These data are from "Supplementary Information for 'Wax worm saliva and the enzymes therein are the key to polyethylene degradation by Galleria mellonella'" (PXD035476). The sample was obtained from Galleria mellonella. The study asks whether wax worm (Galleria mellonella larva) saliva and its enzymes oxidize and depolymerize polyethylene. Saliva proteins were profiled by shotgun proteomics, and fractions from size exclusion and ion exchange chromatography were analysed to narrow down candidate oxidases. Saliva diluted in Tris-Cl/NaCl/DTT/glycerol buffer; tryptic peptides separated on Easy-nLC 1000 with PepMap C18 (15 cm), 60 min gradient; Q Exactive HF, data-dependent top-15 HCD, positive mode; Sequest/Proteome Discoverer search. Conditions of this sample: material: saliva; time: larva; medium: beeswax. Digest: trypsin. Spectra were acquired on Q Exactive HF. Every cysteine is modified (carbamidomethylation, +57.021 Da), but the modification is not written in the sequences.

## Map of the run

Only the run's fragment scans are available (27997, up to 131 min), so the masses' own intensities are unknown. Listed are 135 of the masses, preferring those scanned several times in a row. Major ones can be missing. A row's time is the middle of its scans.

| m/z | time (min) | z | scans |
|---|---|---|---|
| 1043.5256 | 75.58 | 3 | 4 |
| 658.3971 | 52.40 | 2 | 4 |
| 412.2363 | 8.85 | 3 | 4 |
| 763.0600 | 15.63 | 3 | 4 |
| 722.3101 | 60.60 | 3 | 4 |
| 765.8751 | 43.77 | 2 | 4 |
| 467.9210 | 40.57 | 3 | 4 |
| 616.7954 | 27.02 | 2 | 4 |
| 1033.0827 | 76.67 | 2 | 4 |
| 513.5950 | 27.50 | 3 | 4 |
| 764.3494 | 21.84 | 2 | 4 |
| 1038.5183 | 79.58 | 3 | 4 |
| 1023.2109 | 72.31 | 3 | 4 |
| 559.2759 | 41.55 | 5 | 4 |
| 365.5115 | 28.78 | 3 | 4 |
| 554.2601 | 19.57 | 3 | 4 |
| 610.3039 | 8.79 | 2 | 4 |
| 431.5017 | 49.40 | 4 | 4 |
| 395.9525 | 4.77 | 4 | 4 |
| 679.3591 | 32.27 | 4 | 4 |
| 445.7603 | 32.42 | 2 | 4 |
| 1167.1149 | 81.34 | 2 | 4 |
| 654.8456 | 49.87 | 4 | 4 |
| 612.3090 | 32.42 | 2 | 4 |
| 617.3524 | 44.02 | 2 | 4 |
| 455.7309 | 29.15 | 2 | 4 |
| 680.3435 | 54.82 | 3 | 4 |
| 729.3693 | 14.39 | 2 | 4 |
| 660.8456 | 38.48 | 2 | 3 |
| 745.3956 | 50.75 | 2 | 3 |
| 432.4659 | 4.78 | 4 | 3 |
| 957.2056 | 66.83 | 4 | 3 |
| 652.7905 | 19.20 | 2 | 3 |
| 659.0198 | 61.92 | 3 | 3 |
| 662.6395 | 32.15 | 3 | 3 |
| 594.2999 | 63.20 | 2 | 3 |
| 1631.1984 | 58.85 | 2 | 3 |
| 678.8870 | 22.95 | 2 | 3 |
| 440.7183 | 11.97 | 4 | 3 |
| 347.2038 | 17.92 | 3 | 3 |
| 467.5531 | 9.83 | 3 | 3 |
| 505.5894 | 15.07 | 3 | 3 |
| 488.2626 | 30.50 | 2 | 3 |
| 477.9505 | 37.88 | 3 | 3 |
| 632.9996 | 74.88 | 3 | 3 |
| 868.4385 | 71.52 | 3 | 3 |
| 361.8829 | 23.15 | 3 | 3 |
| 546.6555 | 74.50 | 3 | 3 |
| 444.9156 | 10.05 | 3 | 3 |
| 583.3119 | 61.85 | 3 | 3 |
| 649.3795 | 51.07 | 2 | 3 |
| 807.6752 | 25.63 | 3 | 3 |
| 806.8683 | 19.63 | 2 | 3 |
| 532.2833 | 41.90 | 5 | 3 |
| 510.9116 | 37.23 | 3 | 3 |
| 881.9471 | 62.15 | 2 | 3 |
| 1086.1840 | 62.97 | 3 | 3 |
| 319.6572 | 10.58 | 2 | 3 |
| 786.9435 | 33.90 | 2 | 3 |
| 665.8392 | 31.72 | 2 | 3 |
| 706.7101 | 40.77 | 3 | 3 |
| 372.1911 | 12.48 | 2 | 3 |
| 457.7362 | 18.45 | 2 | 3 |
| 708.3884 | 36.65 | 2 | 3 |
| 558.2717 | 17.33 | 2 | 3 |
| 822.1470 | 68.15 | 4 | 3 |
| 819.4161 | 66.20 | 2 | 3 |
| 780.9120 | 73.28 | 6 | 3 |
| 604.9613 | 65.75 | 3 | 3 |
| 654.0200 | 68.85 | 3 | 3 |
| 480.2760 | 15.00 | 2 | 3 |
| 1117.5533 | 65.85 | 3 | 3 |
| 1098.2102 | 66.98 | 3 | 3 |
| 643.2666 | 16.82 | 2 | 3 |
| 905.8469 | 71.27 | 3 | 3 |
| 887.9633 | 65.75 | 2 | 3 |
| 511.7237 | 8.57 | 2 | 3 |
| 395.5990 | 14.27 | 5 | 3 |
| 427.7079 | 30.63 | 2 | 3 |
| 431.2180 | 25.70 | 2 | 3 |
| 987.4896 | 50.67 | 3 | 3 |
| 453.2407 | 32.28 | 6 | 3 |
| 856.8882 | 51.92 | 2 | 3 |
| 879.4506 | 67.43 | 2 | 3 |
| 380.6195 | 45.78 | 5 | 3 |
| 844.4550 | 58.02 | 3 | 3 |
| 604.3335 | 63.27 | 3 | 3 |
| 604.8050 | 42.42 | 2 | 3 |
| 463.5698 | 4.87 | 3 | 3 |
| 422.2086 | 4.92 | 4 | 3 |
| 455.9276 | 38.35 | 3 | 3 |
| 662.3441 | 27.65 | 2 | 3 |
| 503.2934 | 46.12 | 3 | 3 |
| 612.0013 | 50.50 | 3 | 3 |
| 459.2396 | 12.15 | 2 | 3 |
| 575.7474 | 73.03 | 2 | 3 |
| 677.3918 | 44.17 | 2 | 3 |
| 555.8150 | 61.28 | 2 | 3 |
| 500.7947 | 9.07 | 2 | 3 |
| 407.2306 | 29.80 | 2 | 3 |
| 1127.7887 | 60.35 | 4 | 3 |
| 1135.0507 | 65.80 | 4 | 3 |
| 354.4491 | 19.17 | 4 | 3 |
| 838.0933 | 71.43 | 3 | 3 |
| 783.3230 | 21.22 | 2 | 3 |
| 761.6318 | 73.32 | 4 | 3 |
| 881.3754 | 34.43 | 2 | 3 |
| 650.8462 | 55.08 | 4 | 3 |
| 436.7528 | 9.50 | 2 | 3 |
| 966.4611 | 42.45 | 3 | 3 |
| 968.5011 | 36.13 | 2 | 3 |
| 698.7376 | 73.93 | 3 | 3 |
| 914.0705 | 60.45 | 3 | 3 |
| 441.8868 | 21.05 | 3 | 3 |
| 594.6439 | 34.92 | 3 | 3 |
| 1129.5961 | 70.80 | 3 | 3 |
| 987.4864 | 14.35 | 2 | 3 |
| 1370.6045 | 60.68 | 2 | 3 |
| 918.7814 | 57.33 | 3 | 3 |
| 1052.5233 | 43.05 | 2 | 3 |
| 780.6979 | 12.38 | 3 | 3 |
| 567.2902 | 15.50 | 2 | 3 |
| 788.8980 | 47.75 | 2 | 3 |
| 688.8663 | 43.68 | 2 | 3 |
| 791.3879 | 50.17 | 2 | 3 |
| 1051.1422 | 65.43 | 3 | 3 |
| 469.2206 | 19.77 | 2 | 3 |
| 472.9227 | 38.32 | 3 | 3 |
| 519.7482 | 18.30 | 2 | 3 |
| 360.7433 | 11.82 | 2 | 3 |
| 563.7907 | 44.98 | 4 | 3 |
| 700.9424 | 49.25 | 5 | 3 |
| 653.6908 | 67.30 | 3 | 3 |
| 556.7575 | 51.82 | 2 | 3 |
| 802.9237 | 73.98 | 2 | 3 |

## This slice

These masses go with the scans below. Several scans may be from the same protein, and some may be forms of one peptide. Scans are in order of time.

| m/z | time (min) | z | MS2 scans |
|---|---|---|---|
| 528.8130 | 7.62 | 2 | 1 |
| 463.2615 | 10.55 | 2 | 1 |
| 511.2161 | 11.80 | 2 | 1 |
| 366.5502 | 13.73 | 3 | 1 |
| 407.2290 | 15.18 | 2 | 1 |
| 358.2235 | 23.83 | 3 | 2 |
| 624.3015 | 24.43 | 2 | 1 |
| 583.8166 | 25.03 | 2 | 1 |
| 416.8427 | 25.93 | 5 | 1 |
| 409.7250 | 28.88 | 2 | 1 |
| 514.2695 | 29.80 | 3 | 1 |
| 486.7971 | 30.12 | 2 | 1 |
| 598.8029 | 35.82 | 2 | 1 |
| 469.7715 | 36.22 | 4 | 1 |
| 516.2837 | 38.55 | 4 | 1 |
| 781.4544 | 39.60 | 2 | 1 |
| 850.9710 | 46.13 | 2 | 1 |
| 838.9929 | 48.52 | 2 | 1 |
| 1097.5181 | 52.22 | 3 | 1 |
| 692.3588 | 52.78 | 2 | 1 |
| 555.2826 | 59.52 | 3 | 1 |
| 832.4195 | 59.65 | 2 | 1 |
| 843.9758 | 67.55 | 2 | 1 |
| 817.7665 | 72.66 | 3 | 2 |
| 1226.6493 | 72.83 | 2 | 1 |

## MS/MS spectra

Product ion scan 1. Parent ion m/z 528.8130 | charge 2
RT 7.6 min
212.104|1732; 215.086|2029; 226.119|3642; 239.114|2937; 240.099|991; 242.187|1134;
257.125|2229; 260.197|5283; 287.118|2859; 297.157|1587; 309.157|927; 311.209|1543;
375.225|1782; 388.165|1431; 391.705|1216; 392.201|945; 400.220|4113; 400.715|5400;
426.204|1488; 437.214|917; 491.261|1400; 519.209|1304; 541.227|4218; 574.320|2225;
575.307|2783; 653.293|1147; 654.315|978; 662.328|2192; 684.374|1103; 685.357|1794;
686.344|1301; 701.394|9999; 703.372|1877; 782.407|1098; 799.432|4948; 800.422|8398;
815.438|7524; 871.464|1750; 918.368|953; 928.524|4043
Best candidate: KLNPLTNTR
Conf.: secure
Close rivals: none
Protein: 60S ribosomal protein L4 (LOC113520898, A0A6J1X700)
Peak assignments: y4 = 491.261 | y6 = 701.394 | y7 = 815.438 | y8 = 928.524 | b2 = 242.187 | y6-NH3 = 684.374

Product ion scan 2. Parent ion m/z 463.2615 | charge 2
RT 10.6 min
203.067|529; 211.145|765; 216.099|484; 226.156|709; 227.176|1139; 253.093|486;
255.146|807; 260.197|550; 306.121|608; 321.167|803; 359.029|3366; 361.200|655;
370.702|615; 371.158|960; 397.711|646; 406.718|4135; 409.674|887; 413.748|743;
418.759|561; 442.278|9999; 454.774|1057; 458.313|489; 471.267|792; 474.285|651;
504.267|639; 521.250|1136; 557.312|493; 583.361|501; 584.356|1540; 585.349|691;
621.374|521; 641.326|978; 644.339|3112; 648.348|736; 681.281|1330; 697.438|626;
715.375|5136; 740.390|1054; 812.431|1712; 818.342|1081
Best candidate: LPASDPAVR
Conf.: secure
Close rivals: none
Protein: 60S ribosomal protein L4 (LOC113520898, A0A6J1X700)
Peak assignments: y4 = 442.278 | y6 = 644.339 | y7 = 715.375 | y8 = 812.431 | y8 2+ = 406.718 | b2 = 211.145 | y8-H2O 2+ = 397.711 | SD internal = 203.067 | PASD internal = 371.158

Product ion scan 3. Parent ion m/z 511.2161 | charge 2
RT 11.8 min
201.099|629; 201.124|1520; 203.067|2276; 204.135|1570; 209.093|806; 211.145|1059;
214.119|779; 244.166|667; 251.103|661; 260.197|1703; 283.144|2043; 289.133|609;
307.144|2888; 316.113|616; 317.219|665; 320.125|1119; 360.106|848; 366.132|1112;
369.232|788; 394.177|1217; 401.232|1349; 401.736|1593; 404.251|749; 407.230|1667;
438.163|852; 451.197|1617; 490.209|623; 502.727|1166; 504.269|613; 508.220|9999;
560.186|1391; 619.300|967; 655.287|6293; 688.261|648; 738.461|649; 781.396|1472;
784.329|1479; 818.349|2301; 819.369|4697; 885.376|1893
Best candidate: SDYFGGSCK with an M+1 precursor
Conf.: probable
Close rivals: none
Protein: Cathepsin L-like proteinase (LOC113511010, A0A6J1WAM9)
Peak assignments: y2 = 307.144 | y3 = 394.177 | y4 = 451.197 | y5 = 508.220 | y6 = 655.287 | y7 = 818.349 | b2 = 203.067 | b3 = 366.132 | y2-H2O = 289.133 | y5-H2O = 490.209

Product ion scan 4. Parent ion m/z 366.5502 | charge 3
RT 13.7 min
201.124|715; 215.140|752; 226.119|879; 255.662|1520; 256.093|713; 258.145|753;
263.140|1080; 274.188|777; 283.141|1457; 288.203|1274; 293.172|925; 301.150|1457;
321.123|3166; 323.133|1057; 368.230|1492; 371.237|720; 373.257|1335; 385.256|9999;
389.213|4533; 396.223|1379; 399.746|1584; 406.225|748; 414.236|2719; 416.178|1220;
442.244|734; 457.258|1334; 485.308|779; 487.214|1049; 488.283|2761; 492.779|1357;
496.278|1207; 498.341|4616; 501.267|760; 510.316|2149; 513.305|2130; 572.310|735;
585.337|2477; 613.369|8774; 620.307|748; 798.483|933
Best candidate: unassigned

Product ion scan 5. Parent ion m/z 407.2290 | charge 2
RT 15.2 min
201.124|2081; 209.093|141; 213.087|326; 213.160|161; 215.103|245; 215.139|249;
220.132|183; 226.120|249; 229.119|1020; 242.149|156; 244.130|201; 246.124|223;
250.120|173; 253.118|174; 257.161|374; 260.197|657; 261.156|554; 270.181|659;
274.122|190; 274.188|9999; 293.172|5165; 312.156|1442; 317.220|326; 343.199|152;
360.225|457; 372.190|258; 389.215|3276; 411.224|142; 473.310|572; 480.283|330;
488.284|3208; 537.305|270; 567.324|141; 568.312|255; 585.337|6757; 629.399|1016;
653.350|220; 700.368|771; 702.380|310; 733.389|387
Best candidate: LDPVDVR
Conf.: secure
Close rivals: none
Protein: Aldehyde oxidase 3 (A0A7S9CF82)
Peak assignments: y2 = 274.188 | y3 = 389.215 | y4 = 488.284 | y5 = 585.337 | y5 2+ = 293.172 | y6 = 700.368 | b2 = 229.119 | y2-NH3 = 257.161 | y3-NH3 = 372.190 | y5-H2O = 567.324 | y5-NH3 = 568.312 | a2 = 201.124 | DP internal = 213.087 | VD internal = 215.103 | DPV internal = 312.156 | PVDV internal = 411.224

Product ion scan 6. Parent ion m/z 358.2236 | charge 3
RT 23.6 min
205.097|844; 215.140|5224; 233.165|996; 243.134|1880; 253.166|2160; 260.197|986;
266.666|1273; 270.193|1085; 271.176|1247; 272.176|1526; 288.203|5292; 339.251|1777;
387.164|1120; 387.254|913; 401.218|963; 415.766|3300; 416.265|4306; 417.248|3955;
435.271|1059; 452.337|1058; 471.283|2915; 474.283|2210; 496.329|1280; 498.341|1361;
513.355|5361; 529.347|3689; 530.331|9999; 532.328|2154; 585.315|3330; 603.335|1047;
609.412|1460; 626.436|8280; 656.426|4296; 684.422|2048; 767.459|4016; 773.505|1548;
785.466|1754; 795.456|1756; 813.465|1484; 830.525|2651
Best candidate: LEGFIRPIK
Conf.: secure
Close rivals: none
Protein: Cathepsin L-like proteinase (LOC113511010, A0A6J1WAM9)
Peak assignments: y2 = 260.197 | y4 = 513.355 | y5 = 626.436 | y6 = 773.505 | y6 2+ = 387.254 | y7 = 830.525 | y7 2+ = 415.766 | b2 = 243.134 | b7 = 813.465 | y4-NH3 = 496.329 | y5-NH3 = 609.412 | y8-H2O 2+ = 471.283 | b7-H2O = 795.456 | a2 = 215.140 | a7 = 785.466 | GFIR internal = 474.283

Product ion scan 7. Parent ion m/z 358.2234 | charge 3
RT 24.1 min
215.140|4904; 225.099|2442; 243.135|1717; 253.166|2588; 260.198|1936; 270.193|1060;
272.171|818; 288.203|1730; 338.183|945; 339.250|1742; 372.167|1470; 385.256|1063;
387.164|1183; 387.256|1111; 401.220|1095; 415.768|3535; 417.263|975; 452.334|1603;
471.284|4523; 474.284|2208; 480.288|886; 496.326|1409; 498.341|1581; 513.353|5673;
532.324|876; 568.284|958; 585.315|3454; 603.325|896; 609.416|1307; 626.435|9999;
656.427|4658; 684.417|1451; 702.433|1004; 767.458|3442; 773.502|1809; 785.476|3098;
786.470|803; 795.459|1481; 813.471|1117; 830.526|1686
The same precursor as scan 6. Shared peaks include scan 6's b7, y2, y4, y5, y6, y6 2+, y7 and y7 2+.
Best candidate: LEGFIRPIK
Conf.: secure
Close rivals: none
Protein: Cathepsin L-like proteinase (LOC113511010, A0A6J1WAM9)
Peak assignments: y2 = 260.198 | y4 = 513.353 | y5 = 626.435 | y6 = 773.502 | y6 2+ = 387.256 | y7 = 830.526 | y7 2+ = 415.768 | y8 2+ = 480.288 | b2 = 243.135 | b7 = 813.471 | y4-NH3 = 496.326 | y5-NH3 = 609.416 | y8-H2O 2+ = 471.284 | b7-H2O = 795.459 | a2 = 215.140 | IR internal = 270.193 | FIR internal = 417.263 | GFIR internal = 474.284

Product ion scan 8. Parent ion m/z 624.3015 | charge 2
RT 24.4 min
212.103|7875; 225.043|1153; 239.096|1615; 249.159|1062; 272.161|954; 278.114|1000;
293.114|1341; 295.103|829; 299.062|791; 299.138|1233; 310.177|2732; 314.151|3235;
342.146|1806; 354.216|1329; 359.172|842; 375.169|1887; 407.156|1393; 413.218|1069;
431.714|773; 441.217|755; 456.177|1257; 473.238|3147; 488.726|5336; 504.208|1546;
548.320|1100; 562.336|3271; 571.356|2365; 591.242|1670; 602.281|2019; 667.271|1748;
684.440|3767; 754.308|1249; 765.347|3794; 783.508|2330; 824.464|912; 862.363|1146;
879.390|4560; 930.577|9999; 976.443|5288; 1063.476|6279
Best candidate: AISPNYEYYK
Conf.: secure
Close rivals: none
Protein: Aldehyde oxidase 3 (A0A7S9CF82)
Peak assignments: y2 = 310.177 | y3 = 473.238 | y4 = 602.281 | y5 = 765.347 | y6 = 879.390 | y7 = 976.443 | y7 2+ = 488.726 | y8 = 1063.476 | b3 = 272.161 | y6-NH3 = 862.363 | SPN internal = 299.138 | PNY internal = 375.169 | NYE internal = 407.156 | YEY internal = 456.177 | PNYE internal = 504.208 | PNYEY internal = 667.271

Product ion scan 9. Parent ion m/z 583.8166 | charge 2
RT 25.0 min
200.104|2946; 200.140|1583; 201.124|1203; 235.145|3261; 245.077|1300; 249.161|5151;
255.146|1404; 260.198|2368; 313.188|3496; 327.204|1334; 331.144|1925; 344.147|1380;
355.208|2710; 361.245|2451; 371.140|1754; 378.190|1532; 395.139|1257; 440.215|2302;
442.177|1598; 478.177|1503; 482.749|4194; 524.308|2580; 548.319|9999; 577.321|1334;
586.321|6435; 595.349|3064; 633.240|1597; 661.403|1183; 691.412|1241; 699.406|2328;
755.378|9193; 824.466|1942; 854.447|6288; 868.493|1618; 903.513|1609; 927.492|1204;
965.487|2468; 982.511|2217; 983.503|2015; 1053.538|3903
Best candidate: IAQVCAYTLK
Conf.: secure
Close rivals: none
Protein: Aldehyde oxidase 3 (A0A7S9CF82)
Peak assignments: y2 = 260.198 | y3 = 361.245 | y4 = 524.308 | y5 = 595.349 | y6 = 755.378 | y6 2+ = 378.190 | y7 = 854.447 | y8 = 982.511 | y9 = 1053.538 | b3 = 313.188 | y8-NH3 = 965.487 | y8-H2O 2+ = 482.749 | AQ internal = 200.104 | VCA internal = 331.144 | CAY internal = 395.139

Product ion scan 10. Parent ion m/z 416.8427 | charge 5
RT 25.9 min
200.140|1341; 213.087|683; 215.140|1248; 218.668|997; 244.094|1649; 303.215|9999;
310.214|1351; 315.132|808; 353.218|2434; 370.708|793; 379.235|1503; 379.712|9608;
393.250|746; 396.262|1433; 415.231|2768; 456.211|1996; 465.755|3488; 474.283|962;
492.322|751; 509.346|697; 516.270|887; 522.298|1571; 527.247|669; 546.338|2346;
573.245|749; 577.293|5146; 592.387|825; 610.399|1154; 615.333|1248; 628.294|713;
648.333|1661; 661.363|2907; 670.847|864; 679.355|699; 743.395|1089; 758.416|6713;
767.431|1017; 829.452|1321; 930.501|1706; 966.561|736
Best candidate: AKPVLTIQDALTAPDKDKR
Conf.: secure
Close rivals: none
Protein: Aldehyde oxidase 3 (A0A7S9CF82)
Peak assignments: y2 = 303.215 | y4 = 546.338 | y5 = 661.363 | y6 = 758.416 | y6 2+ = 379.712 | y7 = 829.452 | y7 2+ = 415.231 | y8 = 930.501 | y8 2+ = 465.755 | y9 2+ = 522.298 | y11 2+ = 615.333 | y12 2+ = 679.355 | b2 = 200.140 | b4 = 396.262 | b5 = 509.346 | b6 = 610.399 | b9 = 966.561 | y6-H2O 2+ = 370.708 | y12-NH3 2+ = 670.847 | b4-NH3 = 379.235 | b5-NH3 = 492.322 | b6-H2O = 592.387 | PD internal = 213.087 | LT internal = 215.140 | QD internal = 244.094 | PVL internal = 310.214 | QDA internal = 315.132 | PDKD internal = 456.211

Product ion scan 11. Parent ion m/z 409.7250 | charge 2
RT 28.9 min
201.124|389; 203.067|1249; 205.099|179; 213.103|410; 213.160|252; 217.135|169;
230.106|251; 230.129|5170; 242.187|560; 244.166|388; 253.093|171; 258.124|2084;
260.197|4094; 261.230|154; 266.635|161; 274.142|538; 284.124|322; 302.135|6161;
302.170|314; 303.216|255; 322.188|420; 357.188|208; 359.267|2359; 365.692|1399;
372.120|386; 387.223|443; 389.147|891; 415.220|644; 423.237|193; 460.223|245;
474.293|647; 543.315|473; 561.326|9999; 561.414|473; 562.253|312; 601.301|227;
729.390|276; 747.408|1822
Best candidate: AWSDVLK
Conf.: secure
Close rivals: none
Protein: 60S ribosomal protein L4 (LOC113520898, A0A6J1X700)
Peak assignments: y2 = 260.197 | y3 = 359.267 | y4 = 474.293 | y5 = 561.326 | y6 = 747.408 | b2 = 258.124 | y2-H2O = 242.187 | y5-H2O = 543.315 | y6-H2O = 729.390 | y6-NH3 2+ = 365.692 | a2 = 230.129 | SD internal = 203.067 | VL internal = 213.160 | SDV-H2O internal = 284.124 | SDV internal = 302.135 | WSD internal = 389.147 | SDVL internal = 415.220

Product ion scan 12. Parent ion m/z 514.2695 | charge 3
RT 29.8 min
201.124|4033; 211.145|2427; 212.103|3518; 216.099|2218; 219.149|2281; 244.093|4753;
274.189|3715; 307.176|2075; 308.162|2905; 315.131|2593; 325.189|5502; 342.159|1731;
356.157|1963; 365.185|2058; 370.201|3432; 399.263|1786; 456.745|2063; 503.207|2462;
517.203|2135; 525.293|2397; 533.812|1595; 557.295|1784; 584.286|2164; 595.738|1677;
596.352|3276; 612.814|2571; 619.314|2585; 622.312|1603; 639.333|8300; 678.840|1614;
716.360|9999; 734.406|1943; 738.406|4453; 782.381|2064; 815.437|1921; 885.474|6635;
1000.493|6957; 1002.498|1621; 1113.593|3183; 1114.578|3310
Best candidate: IADQLDFVNHNVR
Conf.: secure
Close rivals: none
Protein: Nucleobindin-2 isoform X1 (LOC113518852, A0A6J1WUS2)
Peak assignments: y2 = 274.189 | y4 = 525.293 | y5 = 639.333 | y6 = 738.406 | y7 = 885.474 | y8 = 1000.493 | y9 = 1113.593 | y9 2+ = 557.295 | y11 2+ = 678.840 | y5-NH3 = 622.312 | y10-NH3 2+ = 612.814 | ADQ internal = 315.131

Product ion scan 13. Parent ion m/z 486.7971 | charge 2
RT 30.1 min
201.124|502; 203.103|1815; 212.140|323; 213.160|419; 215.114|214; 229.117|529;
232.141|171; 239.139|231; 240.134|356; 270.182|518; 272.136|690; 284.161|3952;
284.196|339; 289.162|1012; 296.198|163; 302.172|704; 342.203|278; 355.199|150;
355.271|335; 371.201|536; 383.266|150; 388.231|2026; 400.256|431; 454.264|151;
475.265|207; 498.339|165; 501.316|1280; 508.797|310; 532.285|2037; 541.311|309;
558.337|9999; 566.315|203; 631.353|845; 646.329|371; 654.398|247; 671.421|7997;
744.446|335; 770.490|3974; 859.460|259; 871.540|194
Best candidate: TTVLGIVGGR
Conf.: secure
Close rivals: none
Protein: Cathepsin L-like proteinase (LOC113511010, A0A6J1WAM9)
Peak assignments: y2 = 232.141 | y3 = 289.162 | y4 = 388.231 | y5 = 501.316 | y6 = 558.337 | y7 = 671.421 | y8 = 770.490 | y9 = 871.540 | b2 = 203.103 | b3 = 302.172 | y2-NH3 = 215.114 | y3-NH3 = 272.136 | y4-NH3 = 371.201 | y6-NH3 = 541.311 | y7-NH3 = 654.398 | b3-H2O = 284.161 | b5-H2O = 454.264 | TV internal = 201.124 | VL internal = 213.160 | VLG internal = 270.182 | LGI internal = 284.196 | VLGI internal = 383.266

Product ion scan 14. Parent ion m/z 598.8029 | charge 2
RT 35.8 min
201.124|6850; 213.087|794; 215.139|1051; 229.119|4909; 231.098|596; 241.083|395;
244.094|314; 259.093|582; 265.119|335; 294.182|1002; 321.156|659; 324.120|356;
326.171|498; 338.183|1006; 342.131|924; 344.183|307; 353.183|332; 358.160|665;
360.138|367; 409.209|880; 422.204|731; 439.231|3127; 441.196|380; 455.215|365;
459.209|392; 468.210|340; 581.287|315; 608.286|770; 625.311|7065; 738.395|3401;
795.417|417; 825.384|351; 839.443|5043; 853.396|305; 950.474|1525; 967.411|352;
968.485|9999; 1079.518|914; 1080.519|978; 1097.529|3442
Best candidate: VEETLWTYR
Conf.: secure
Close rivals: none
Protein: Cathepsin L-like proteinase (LOC113511010, A0A6J1WAM9)
Peak assignments: y2 = 338.183 | y3 = 439.231 | y4 = 625.311 | y5 = 738.395 | y6 = 839.443 | y7 = 968.485 | y8 = 1097.529 | b2 = 229.119 | b3 = 358.160 | b4 = 459.209 | y2-NH3 = 321.156 | y3-NH3 = 422.204 | y4-NH3 = 608.286 | y7-H2O = 950.474 | y8-H2O = 1079.518 | b4-H2O = 441.196 | a2 = 201.124 | ET-H2O internal = 213.087 | TL internal = 215.139 | ET internal = 231.098 | EE-H2O internal = 241.083 | EE internal = 259.093 | TY internal = 265.119 | ETL-H2O internal = 326.171 | EET-H2O internal = 342.131 | ETL internal = 344.183 | EET internal = 360.138 | y8-H2O iso1 = 1080.519

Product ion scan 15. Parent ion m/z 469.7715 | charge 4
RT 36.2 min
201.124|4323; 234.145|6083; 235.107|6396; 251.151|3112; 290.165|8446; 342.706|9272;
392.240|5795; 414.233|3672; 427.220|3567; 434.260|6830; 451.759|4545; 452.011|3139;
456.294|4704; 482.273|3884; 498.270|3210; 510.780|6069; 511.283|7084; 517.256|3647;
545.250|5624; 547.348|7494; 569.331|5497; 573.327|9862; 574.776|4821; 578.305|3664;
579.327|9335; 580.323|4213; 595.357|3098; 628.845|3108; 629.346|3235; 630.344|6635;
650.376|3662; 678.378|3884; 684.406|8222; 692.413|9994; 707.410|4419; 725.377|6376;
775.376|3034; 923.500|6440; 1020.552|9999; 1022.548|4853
Best candidate: APIRPDIVNDVHISISK with an M+2 precursor
Conf.: probable
Close rivals: none
Protein: 60S ribosomal protein L4 (LOC113520898, A0A6J1X700)
Peak assignments: y2 = 234.145 | y4 = 434.260 | y5 = 547.348 | y6 = 684.406 | y6 2+ = 342.706 | y7 2+ = 392.240 | y15 3+ = 569.331 | IRPD internal = 482.273 | PIRPD internal = 579.327 | PIRPDI internal = 692.413

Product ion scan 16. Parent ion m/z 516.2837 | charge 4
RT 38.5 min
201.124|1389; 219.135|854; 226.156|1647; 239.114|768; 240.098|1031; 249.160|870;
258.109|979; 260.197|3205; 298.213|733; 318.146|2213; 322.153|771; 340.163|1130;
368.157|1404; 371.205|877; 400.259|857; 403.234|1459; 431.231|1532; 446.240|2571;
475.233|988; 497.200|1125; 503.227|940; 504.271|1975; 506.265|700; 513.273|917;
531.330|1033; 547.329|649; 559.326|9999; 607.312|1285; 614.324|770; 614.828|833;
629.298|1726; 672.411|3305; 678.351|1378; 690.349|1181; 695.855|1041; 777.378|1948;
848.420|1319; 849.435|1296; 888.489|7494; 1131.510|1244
Best candidate: KPYGILYTTHPIATMDLK
Conf.: secure
Close rivals: none
Protein: Cathepsin L-like proteinase (LOC113511010, A0A6J1WAM9)
Peak assignments: y2 = 260.197 | y4 = 506.265 | y5 = 607.312 | y6 = 678.351 | y8 = 888.489 | y9 2+ = 513.273 | y11 2+ = 614.324 | y12 2+ = 695.855 | b2 = 226.156 | b4 = 446.240 | b5 = 559.326 | b6 = 672.411 | y9-H2O 2+ = 504.271 | b3-H2O = 371.205 | a5 = 531.330 | TH internal = 239.114 | PYG internal = 318.146 | TTH-H2O internal = 322.153 | TTH internal = 340.163 | PYGI internal = 431.231 | YTTH internal = 503.227 | PIATMD internal = 629.298 | y11 2+ iso1 = 614.828

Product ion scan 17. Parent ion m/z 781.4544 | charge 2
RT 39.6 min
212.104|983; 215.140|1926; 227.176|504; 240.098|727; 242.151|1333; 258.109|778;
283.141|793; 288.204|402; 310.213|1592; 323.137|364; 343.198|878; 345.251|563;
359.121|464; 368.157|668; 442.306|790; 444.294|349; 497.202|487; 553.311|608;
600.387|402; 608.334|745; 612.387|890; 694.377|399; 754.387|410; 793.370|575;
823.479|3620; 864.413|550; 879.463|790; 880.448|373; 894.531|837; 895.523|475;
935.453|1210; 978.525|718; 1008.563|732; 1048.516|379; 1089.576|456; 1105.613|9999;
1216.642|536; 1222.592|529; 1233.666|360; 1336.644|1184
Best candidate: ITLQPNAPNPAGVLR with an M+1 precursor
Conf.: secure
Close rivals: none
Protein: Aldehyde oxidase 3 (A0A7S9CF82)
Peak assignments: y2 = 288.204 | y4 = 444.294 | y6 = 612.387 | y8 = 823.479 | y10 = 1008.563 | y11 = 1105.613 | y11 2+ = 553.311 | y12 = 1233.666 | b2 = 215.140 | y12-NH3 = 1216.642 | b3-H2O = 310.213 | PN internal = 212.104 | LQ internal = 242.151 | PNA internal = 283.141 | TLQ internal = 343.198

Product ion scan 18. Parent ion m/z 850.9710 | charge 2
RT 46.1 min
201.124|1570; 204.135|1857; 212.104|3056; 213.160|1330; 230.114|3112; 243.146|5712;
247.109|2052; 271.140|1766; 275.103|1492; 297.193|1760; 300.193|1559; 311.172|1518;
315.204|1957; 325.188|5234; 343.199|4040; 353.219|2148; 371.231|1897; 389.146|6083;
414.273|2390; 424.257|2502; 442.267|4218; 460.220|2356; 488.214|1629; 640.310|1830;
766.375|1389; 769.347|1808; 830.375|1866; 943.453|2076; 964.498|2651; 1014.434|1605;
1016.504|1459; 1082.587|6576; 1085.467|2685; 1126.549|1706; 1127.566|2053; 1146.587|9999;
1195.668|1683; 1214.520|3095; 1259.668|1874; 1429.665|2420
Best candidate: AASLVLPIDTNM(+15.99)AAIGK
Conf.: probable
Close rivals: none
Protein: Aldehyde oxidase 3 (A0A7S9CF82)
Peak assignments: y2 = 204.135 | y11 = 1146.587 | y12 = 1259.668 | b3 = 230.114 | b4 = 343.199 | b5 = 442.267 | y3-NH3 = 300.193 | y4-NH3 = 371.231 | y11-CH4SO = 1082.587 | y12-CH4SO = 1195.668 | b3-H2O = 212.104 | b4-H2O = 325.188 | b5-H2O = 424.257 | a4 = 315.204 | a5 = 414.273

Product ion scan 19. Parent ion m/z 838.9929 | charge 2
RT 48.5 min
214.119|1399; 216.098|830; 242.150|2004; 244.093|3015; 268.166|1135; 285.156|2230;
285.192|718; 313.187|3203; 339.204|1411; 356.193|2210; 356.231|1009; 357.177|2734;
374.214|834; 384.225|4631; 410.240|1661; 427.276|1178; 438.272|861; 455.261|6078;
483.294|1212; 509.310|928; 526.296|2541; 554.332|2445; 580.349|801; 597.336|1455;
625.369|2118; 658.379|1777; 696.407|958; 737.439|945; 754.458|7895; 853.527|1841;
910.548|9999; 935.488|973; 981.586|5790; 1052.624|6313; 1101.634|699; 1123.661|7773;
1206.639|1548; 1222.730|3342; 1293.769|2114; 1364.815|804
Best candidate: AAVAAAVAAAGVPALVQAR
Conf.: secure
Close rivals: none
Protein: 60S ribosomal protein L4 (LOC113520898, A0A6J1X700)
Peak assignments: y3 = 374.214 | y7 = 754.458 | y8 = 853.527 | y9 = 910.548 | y10 = 981.586 | y11 = 1052.624 | y12 = 1123.661 | y13 = 1222.730 | y14 = 1293.769 | y15 = 1364.815 | b3 = 242.150 | b4 = 313.187 | b5 = 384.225 | b6 = 455.261 | b7 = 554.332 | b8 = 625.369 | b9 = 696.407 | y7-NH3 = 737.439 | a4 = 285.192 | a5 = 356.231 | AAA internal = 214.119 | VPA internal = 268.166 | PALVQ internal = 509.310 | PALVQA internal = 580.349

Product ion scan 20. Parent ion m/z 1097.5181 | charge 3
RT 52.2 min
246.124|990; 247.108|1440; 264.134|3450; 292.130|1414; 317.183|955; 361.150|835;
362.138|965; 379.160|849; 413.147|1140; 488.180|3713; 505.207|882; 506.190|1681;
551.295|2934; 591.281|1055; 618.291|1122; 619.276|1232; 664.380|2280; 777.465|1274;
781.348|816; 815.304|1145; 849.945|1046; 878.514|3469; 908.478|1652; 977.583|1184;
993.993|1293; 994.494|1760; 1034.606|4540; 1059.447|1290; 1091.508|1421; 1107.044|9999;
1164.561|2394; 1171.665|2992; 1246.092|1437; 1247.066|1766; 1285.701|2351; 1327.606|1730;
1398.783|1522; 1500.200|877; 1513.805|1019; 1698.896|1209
Best candidate: QYSSGIYYDPECQGQDINHGVTIIGYGVR with an M+1 precursor
Conf.: secure
Close rivals: none
Protein: Cathepsin L-like proteinase (LOC113511010, A0A6J1WAM9)
Peak assignments: y5 = 551.295 | y6 = 664.380 | y7 = 777.465 | y8 = 878.514 | y9 = 977.583 | y10 = 1034.606 | y11 = 1171.665 | y12 = 1285.701 | y13 = 1398.783 | y14 = 1513.805 | y16 = 1698.896 | y16 2+ = 849.945 | y18 2+ = 993.993 | y20 2+ = 1107.044 | y21 2+ = 1164.561 | y22 2+ = 1246.092 | y23 2+ = 1327.606 | b2 = 292.130 | b3 = 379.160 | b3-H2O = 361.150 | b3-NH3 = 362.138 | b5-H2O = 505.207 | b5-NH3 = 506.190 | b6-H2O = 618.291 | b6-NH3 = 619.276 | b7-H2O = 781.348 | b9-H2O = 1059.447 | a2 = 264.134 | p-NH3 3+ = 1091.508 | y18 2+ iso1 = 994.494

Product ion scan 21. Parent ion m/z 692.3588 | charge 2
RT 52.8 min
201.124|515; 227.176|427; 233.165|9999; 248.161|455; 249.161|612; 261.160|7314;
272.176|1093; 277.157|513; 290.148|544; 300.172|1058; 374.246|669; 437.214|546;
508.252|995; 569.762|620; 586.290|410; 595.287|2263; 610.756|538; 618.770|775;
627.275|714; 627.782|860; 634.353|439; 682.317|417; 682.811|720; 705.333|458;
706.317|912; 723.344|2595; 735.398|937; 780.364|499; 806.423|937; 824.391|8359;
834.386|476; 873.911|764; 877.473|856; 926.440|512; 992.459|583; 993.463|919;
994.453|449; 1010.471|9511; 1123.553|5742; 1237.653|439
Best candidate: FIIWTQSAFDR
Conf.: secure
Close rivals: none
Protein: 60S ribosomal protein L4 (LOC113520898, A0A6J1X700)
Peak assignments: y2 = 290.148 | y3 = 437.214 | y4 = 508.252 | y5 = 595.287 | y6 = 723.344 | y7 = 824.391 | y8 = 1010.471 | y9 = 1123.553 | b2 = 261.160 | b3 = 374.246 | y6-H2O = 705.333 | y6-NH3 = 706.317 | y8-H2O = 992.459 | a2 = 233.165 | II internal = 227.176 | IW-CO internal = 272.176 | IW internal = 300.172

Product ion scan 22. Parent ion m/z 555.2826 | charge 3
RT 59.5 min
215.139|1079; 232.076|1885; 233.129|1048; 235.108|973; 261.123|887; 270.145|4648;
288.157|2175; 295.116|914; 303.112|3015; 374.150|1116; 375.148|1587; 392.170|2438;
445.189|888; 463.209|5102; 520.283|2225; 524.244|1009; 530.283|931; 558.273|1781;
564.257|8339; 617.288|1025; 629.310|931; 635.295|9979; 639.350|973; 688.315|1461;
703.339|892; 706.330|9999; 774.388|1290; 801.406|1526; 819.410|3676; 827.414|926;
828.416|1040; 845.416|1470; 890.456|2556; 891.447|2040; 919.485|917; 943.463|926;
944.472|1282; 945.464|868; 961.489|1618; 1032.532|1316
Best candidate: SSLIACAAALAATACGR
Conf.: secure
Close rivals: none
Protein: Aldehyde oxidase 3 (A0A7S9CF82)
Peak assignments: y3 = 392.170 | y4 = 463.209 | y5 = 564.257 | y6 = 635.295 | y7 = 706.330 | y8 = 819.410 | y9 = 890.456 | y10 = 961.489 | y11 = 1032.532 | b3 = 288.157 | b7 = 703.339 | b8 = 774.388 | b9 = 845.416 | y3-NH3 = 375.148 | y6-H2O = 617.288 | y7-H2O = 688.315 | y8-H2O = 801.406 | y10-H2O = 943.463 | y10-NH3 = 944.472 | b3-H2O = 270.145 | b9-H2O = 827.414 | AC internal = 232.076 | ACA internal = 303.112 | ACAA internal = 374.150

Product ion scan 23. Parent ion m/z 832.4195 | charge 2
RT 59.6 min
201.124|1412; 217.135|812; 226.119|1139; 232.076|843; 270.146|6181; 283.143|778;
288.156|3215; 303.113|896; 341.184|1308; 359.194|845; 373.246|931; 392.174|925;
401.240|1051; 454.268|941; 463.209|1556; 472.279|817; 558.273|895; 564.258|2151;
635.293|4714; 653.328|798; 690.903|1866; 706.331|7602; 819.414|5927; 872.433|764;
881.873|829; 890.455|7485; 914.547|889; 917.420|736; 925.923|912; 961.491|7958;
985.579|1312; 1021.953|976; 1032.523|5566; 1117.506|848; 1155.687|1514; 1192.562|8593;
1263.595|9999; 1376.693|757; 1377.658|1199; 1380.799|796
The same neutral mass as scan 22, in a different charge state and at about the same time. The peaks in common include that scan's y4, y5, y6, y7, y8, y9, y10 and y11.
Best candidate: SSLIACAAALAATACGR
Conf.: secure
Close rivals: none
Protein: Aldehyde oxidase 3 (A0A7S9CF82)
Peak assignments: y3 = 392.174 | y4 = 463.209 | y5 = 564.258 | y6 = 635.293 | y7 = 706.331 | y8 = 819.414 | y9 = 890.455 | y10 = 961.491 | y11 = 1032.523 | y12 = 1192.562 | y13 = 1263.595 | y14 = 1376.693 | b3 = 288.156 | b4 = 401.240 | b5 = 472.279 | y9-H2O = 872.433 | b3-H2O = 270.146 | b5-H2O = 454.268 | a4 = 373.246 | SL internal = 201.124 | AC internal = 232.076 | ACA internal = 303.113

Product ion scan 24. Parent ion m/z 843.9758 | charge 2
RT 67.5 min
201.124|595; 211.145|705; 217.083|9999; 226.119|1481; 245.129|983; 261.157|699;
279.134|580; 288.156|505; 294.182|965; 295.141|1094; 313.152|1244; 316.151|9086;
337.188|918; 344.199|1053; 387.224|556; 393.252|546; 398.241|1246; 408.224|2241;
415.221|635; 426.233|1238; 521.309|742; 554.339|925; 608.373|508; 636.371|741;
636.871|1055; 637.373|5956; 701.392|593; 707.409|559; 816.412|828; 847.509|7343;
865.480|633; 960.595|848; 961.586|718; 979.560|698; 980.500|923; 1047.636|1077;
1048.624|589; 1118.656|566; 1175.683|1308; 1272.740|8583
Best candidate: SEVVPGASLPLPFVFK
Conf.: secure
Close rivals: none
Protein: 60S ribosomal protein L4 (LOC113520898, A0A6J1X700)
Peak assignments: y2 = 294.182 | y3 = 393.252 | y5 = 637.373 | y7 = 847.509 | y8 = 960.595 | y9 = 1047.636 | y10 = 1118.656 | y11 = 1175.683 | y12 = 1272.740 | y12 2+ = 636.871 | b2 = 217.083 | b3 = 316.151 | b4 = 415.221 | a3 = 288.156 | a4 = 387.224 | SL internal = 201.124 | LP internal = 211.145 | PGA internal = 226.119 | PF internal = 245.129 | PGAS internal = 313.152 | PFV internal = 344.199 | PGASL internal = 426.233 | PLPFV internal = 554.339

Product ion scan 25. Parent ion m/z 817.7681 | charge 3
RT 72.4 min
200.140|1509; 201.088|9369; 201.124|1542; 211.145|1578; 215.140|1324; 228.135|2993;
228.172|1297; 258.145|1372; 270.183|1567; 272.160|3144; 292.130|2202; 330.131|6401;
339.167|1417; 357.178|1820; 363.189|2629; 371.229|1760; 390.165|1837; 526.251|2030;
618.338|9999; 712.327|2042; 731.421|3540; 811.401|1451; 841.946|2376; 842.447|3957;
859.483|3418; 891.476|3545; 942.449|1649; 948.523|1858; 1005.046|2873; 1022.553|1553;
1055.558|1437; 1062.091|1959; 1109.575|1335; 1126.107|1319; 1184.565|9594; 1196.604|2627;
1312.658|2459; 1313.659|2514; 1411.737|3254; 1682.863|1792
Best candidate: AEEINLVTGIVKPFEVWYSEK
Conf.: secure
Close rivals: none
Protein: Cathepsin L-like proteinase (LOC113511010, A0A6J1WAM9)
Peak assignments: y3 = 363.189 | y4 = 526.251 | y5 = 712.327 | y6 = 811.401 | y9 = 1184.565 | y10 = 1312.658 | y11 = 1411.737 | y14 2+ = 841.946 | y15 2+ = 891.476 | y17 2+ = 1005.046 | y19 2+ = 1126.107 | b2 = 201.088 | b3 = 330.131 | y2-H2O = 258.145 | b10-H2O = 1022.553 | IN-CO internal = 200.140 | VT internal = 201.124 | IN internal = 228.135 | VK internal = 228.172 | GIV internal = 270.183 | TGI internal = 272.160 | EIN-H2O internal = 339.167 | EIN internal = 357.178 | LVTG internal = 371.229 | y14 2+ iso1 = 842.447 | y10 iso1 = 1313.659

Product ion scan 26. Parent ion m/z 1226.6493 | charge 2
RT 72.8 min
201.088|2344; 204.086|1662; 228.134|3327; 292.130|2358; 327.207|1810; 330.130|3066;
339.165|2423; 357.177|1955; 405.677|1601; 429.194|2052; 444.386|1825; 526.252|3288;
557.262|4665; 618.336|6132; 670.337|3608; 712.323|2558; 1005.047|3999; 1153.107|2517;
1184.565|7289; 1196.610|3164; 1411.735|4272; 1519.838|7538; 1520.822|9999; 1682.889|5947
Best candidate: AEEINLVTGIVKPFEVWYSEK with an M+1 precursor
Conf.: secure
Close rivals: none
Protein: Cathepsin L-like proteinase (LOC113511010, A0A6J1WAM9)
Peak assignments: y4 = 526.252 | y5 = 712.323 | y9 = 1184.565 | y11 = 1411.735 | y14 = 1682.889 | y17 2+ = 1005.047 | b2 = 201.088 | b3 = 330.130 | b5 = 557.262 | b6 = 670.337 | b20 2+ = 1153.107 | IN internal = 228.134 | NLV internal = 327.207 | EIN-H2O internal = 339.165 | EIN internal = 357.177

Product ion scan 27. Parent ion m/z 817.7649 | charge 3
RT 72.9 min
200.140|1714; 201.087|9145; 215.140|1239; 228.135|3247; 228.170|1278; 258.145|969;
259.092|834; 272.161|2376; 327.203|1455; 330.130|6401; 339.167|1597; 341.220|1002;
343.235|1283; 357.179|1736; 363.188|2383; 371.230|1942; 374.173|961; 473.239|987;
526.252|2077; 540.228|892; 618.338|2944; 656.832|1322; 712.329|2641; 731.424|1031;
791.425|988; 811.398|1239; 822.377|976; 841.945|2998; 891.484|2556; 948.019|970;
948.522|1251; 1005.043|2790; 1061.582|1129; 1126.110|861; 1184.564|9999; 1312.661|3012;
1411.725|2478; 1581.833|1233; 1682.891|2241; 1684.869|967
Same precursor as scan 25. Recurring here: scan 25's y6, y9, y10, y11, y14 2+, y15 2+, y17 2+ and y19 2+.
Best candidate: AEEINLVTGIVKPFEVWYSEK
Conf.: secure
Close rivals: none
Protein: Cathepsin L-like proteinase (LOC113511010, A0A6J1WAM9)
Peak assignments: y3 = 363.188 | y4 = 526.252 | y5 = 712.329 | y6 = 811.398 | y9 = 1184.564 | y10 = 1312.661 | y10 2+ = 656.832 | y11 = 1411.725 | y13 = 1581.833 | y13 2+ = 791.425 | y14 = 1682.891 | y14 2+ = 841.945 | y15 2+ = 891.484 | y16 2+ = 948.019 | y17 2+ = 1005.043 | y18 2+ = 1061.582 | y19 2+ = 1126.110 | b2 = 201.087 | b3 = 330.130 | y2-H2O = 258.145 | b5-NH3 = 540.228 | IN-CO internal = 200.140 | IN internal = 228.135 | VK internal = 228.170 | EE internal = 259.092 | TGI internal = 272.161 | NLV internal = 327.203 | EIN-H2O internal = 339.167 | INL internal = 341.220 | EIN internal = 357.179 | LVTG internal = 371.230 | PFE internal = 374.173 | PFEV internal = 473.239 | y16 2+ iso1 = 948.522

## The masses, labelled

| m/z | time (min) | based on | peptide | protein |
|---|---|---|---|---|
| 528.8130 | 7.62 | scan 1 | KLNPLTNTR | 60S ribosomal protein L4 (A0A6J1X700) |
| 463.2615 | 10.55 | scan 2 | LPASDPAVR | 60S ribosomal protein L4 (A0A6J1X700) |
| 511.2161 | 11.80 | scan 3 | SDYFGGSCK with an M+1 precursor | Cathepsin L-like proteinase (A0A6J1WAM9) |
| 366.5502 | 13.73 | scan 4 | unassigned | - |
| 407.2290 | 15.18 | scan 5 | LDPVDVR | Aldehyde oxidase 3 (A0A7S9CF82) |
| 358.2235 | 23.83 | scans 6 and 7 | LEGFIRPIK | Cathepsin L-like proteinase (A0A6J1WAM9) |
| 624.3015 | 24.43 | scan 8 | AISPNYEYYK | Aldehyde oxidase 3 (A0A7S9CF82) |
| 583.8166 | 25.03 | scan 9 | IAQVCAYTLK | Aldehyde oxidase 3 (A0A7S9CF82) |
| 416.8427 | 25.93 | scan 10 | AKPVLTIQDALTAPDKDKR | Aldehyde oxidase 3 (A0A7S9CF82) |
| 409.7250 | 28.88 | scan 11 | AWSDVLK | 60S ribosomal protein L4 (A0A6J1X700) |
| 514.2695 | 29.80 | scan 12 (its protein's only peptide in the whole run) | IADQLDFVNHNVR | Nucleobindin-2 isoform X1 (A0A6J1WUS2) (rests on one peptide) |
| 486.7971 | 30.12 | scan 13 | TTVLGIVGGR | Cathepsin L-like proteinase (A0A6J1WAM9) |
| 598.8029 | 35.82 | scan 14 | VEETLWTYR | Cathepsin L-like proteinase (A0A6J1WAM9) |
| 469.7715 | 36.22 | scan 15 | APIRPDIVNDVHISISK with an M+2 precursor | 60S ribosomal protein L4 (A0A6J1X700) |
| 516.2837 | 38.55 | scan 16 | KPYGILYTTHPIATMDLK | Cathepsin L-like proteinase (A0A6J1WAM9) |
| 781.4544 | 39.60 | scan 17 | ITLQPNAPNPAGVLR with an M+1 precursor | Aldehyde oxidase 3 (A0A7S9CF82) |
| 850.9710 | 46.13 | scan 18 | AASLVLPIDTNM(+15.99)AAIGK | Aldehyde oxidase 3 (A0A7S9CF82) |
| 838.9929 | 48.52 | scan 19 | AAVAAAVAAAGVPALVQAR | 60S ribosomal protein L4 (A0A6J1X700) |
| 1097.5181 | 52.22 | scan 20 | QYSSGIYYDPECQGQDINHGVTIIGYGVR with an M+1 precursor | Cathepsin L-like proteinase (A0A6J1WAM9) |
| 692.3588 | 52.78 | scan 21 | FIIWTQSAFDR | 60S ribosomal protein L4 (A0A6J1X700) |
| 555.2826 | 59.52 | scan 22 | SSLIACAAALAATACGR | Aldehyde oxidase 3 (A0A7S9CF82) |
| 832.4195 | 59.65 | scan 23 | SSLIACAAALAATACGR | Aldehyde oxidase 3 (A0A7S9CF82) |
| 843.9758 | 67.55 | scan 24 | SEVVPGASLPLPFVFK | 60S ribosomal protein L4 (A0A6J1X700) |
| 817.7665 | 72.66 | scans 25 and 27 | AEEINLVTGIVKPFEVWYSEK | Cathepsin L-like proteinase (A0A6J1WAM9) |
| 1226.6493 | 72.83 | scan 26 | AEEINLVTGIVKPFEVWYSEK with an M+1 precursor | Cathepsin L-like proteinase (A0A6J1WAM9) |

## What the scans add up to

- Scans 1, 2, 11, 15, 19, 21 and 24: 7 peptides of 60S ribosomal protein L4 (LOC113520898, A0A6J1X700). These scans cover residues 17-49, 125-143, 179-185, 252-262, 318-326 and 365-373 of its 430 residues.
- Scans 3, 6, 7, 13, 14, 16, 20, 25, 26 and 27: 7 peptides of Cathepsin L-like proteinase (LOC113511010, A0A6J1WAM9). These scans cover residues 40-60, 66-74, 83-100, 144-162, 338-346 and 475-503 of its 545 residues.
- Scans 5, 8, 9, 10, 17, 18, 22 and 23: 7 peptides of Aldehyde oxidase 3 (A0A7S9CF82). These scans cover residues 667-685, 778-811, 907-913, 1003-1012, 1188-1202 and 1254-1263 of its 1265 residues.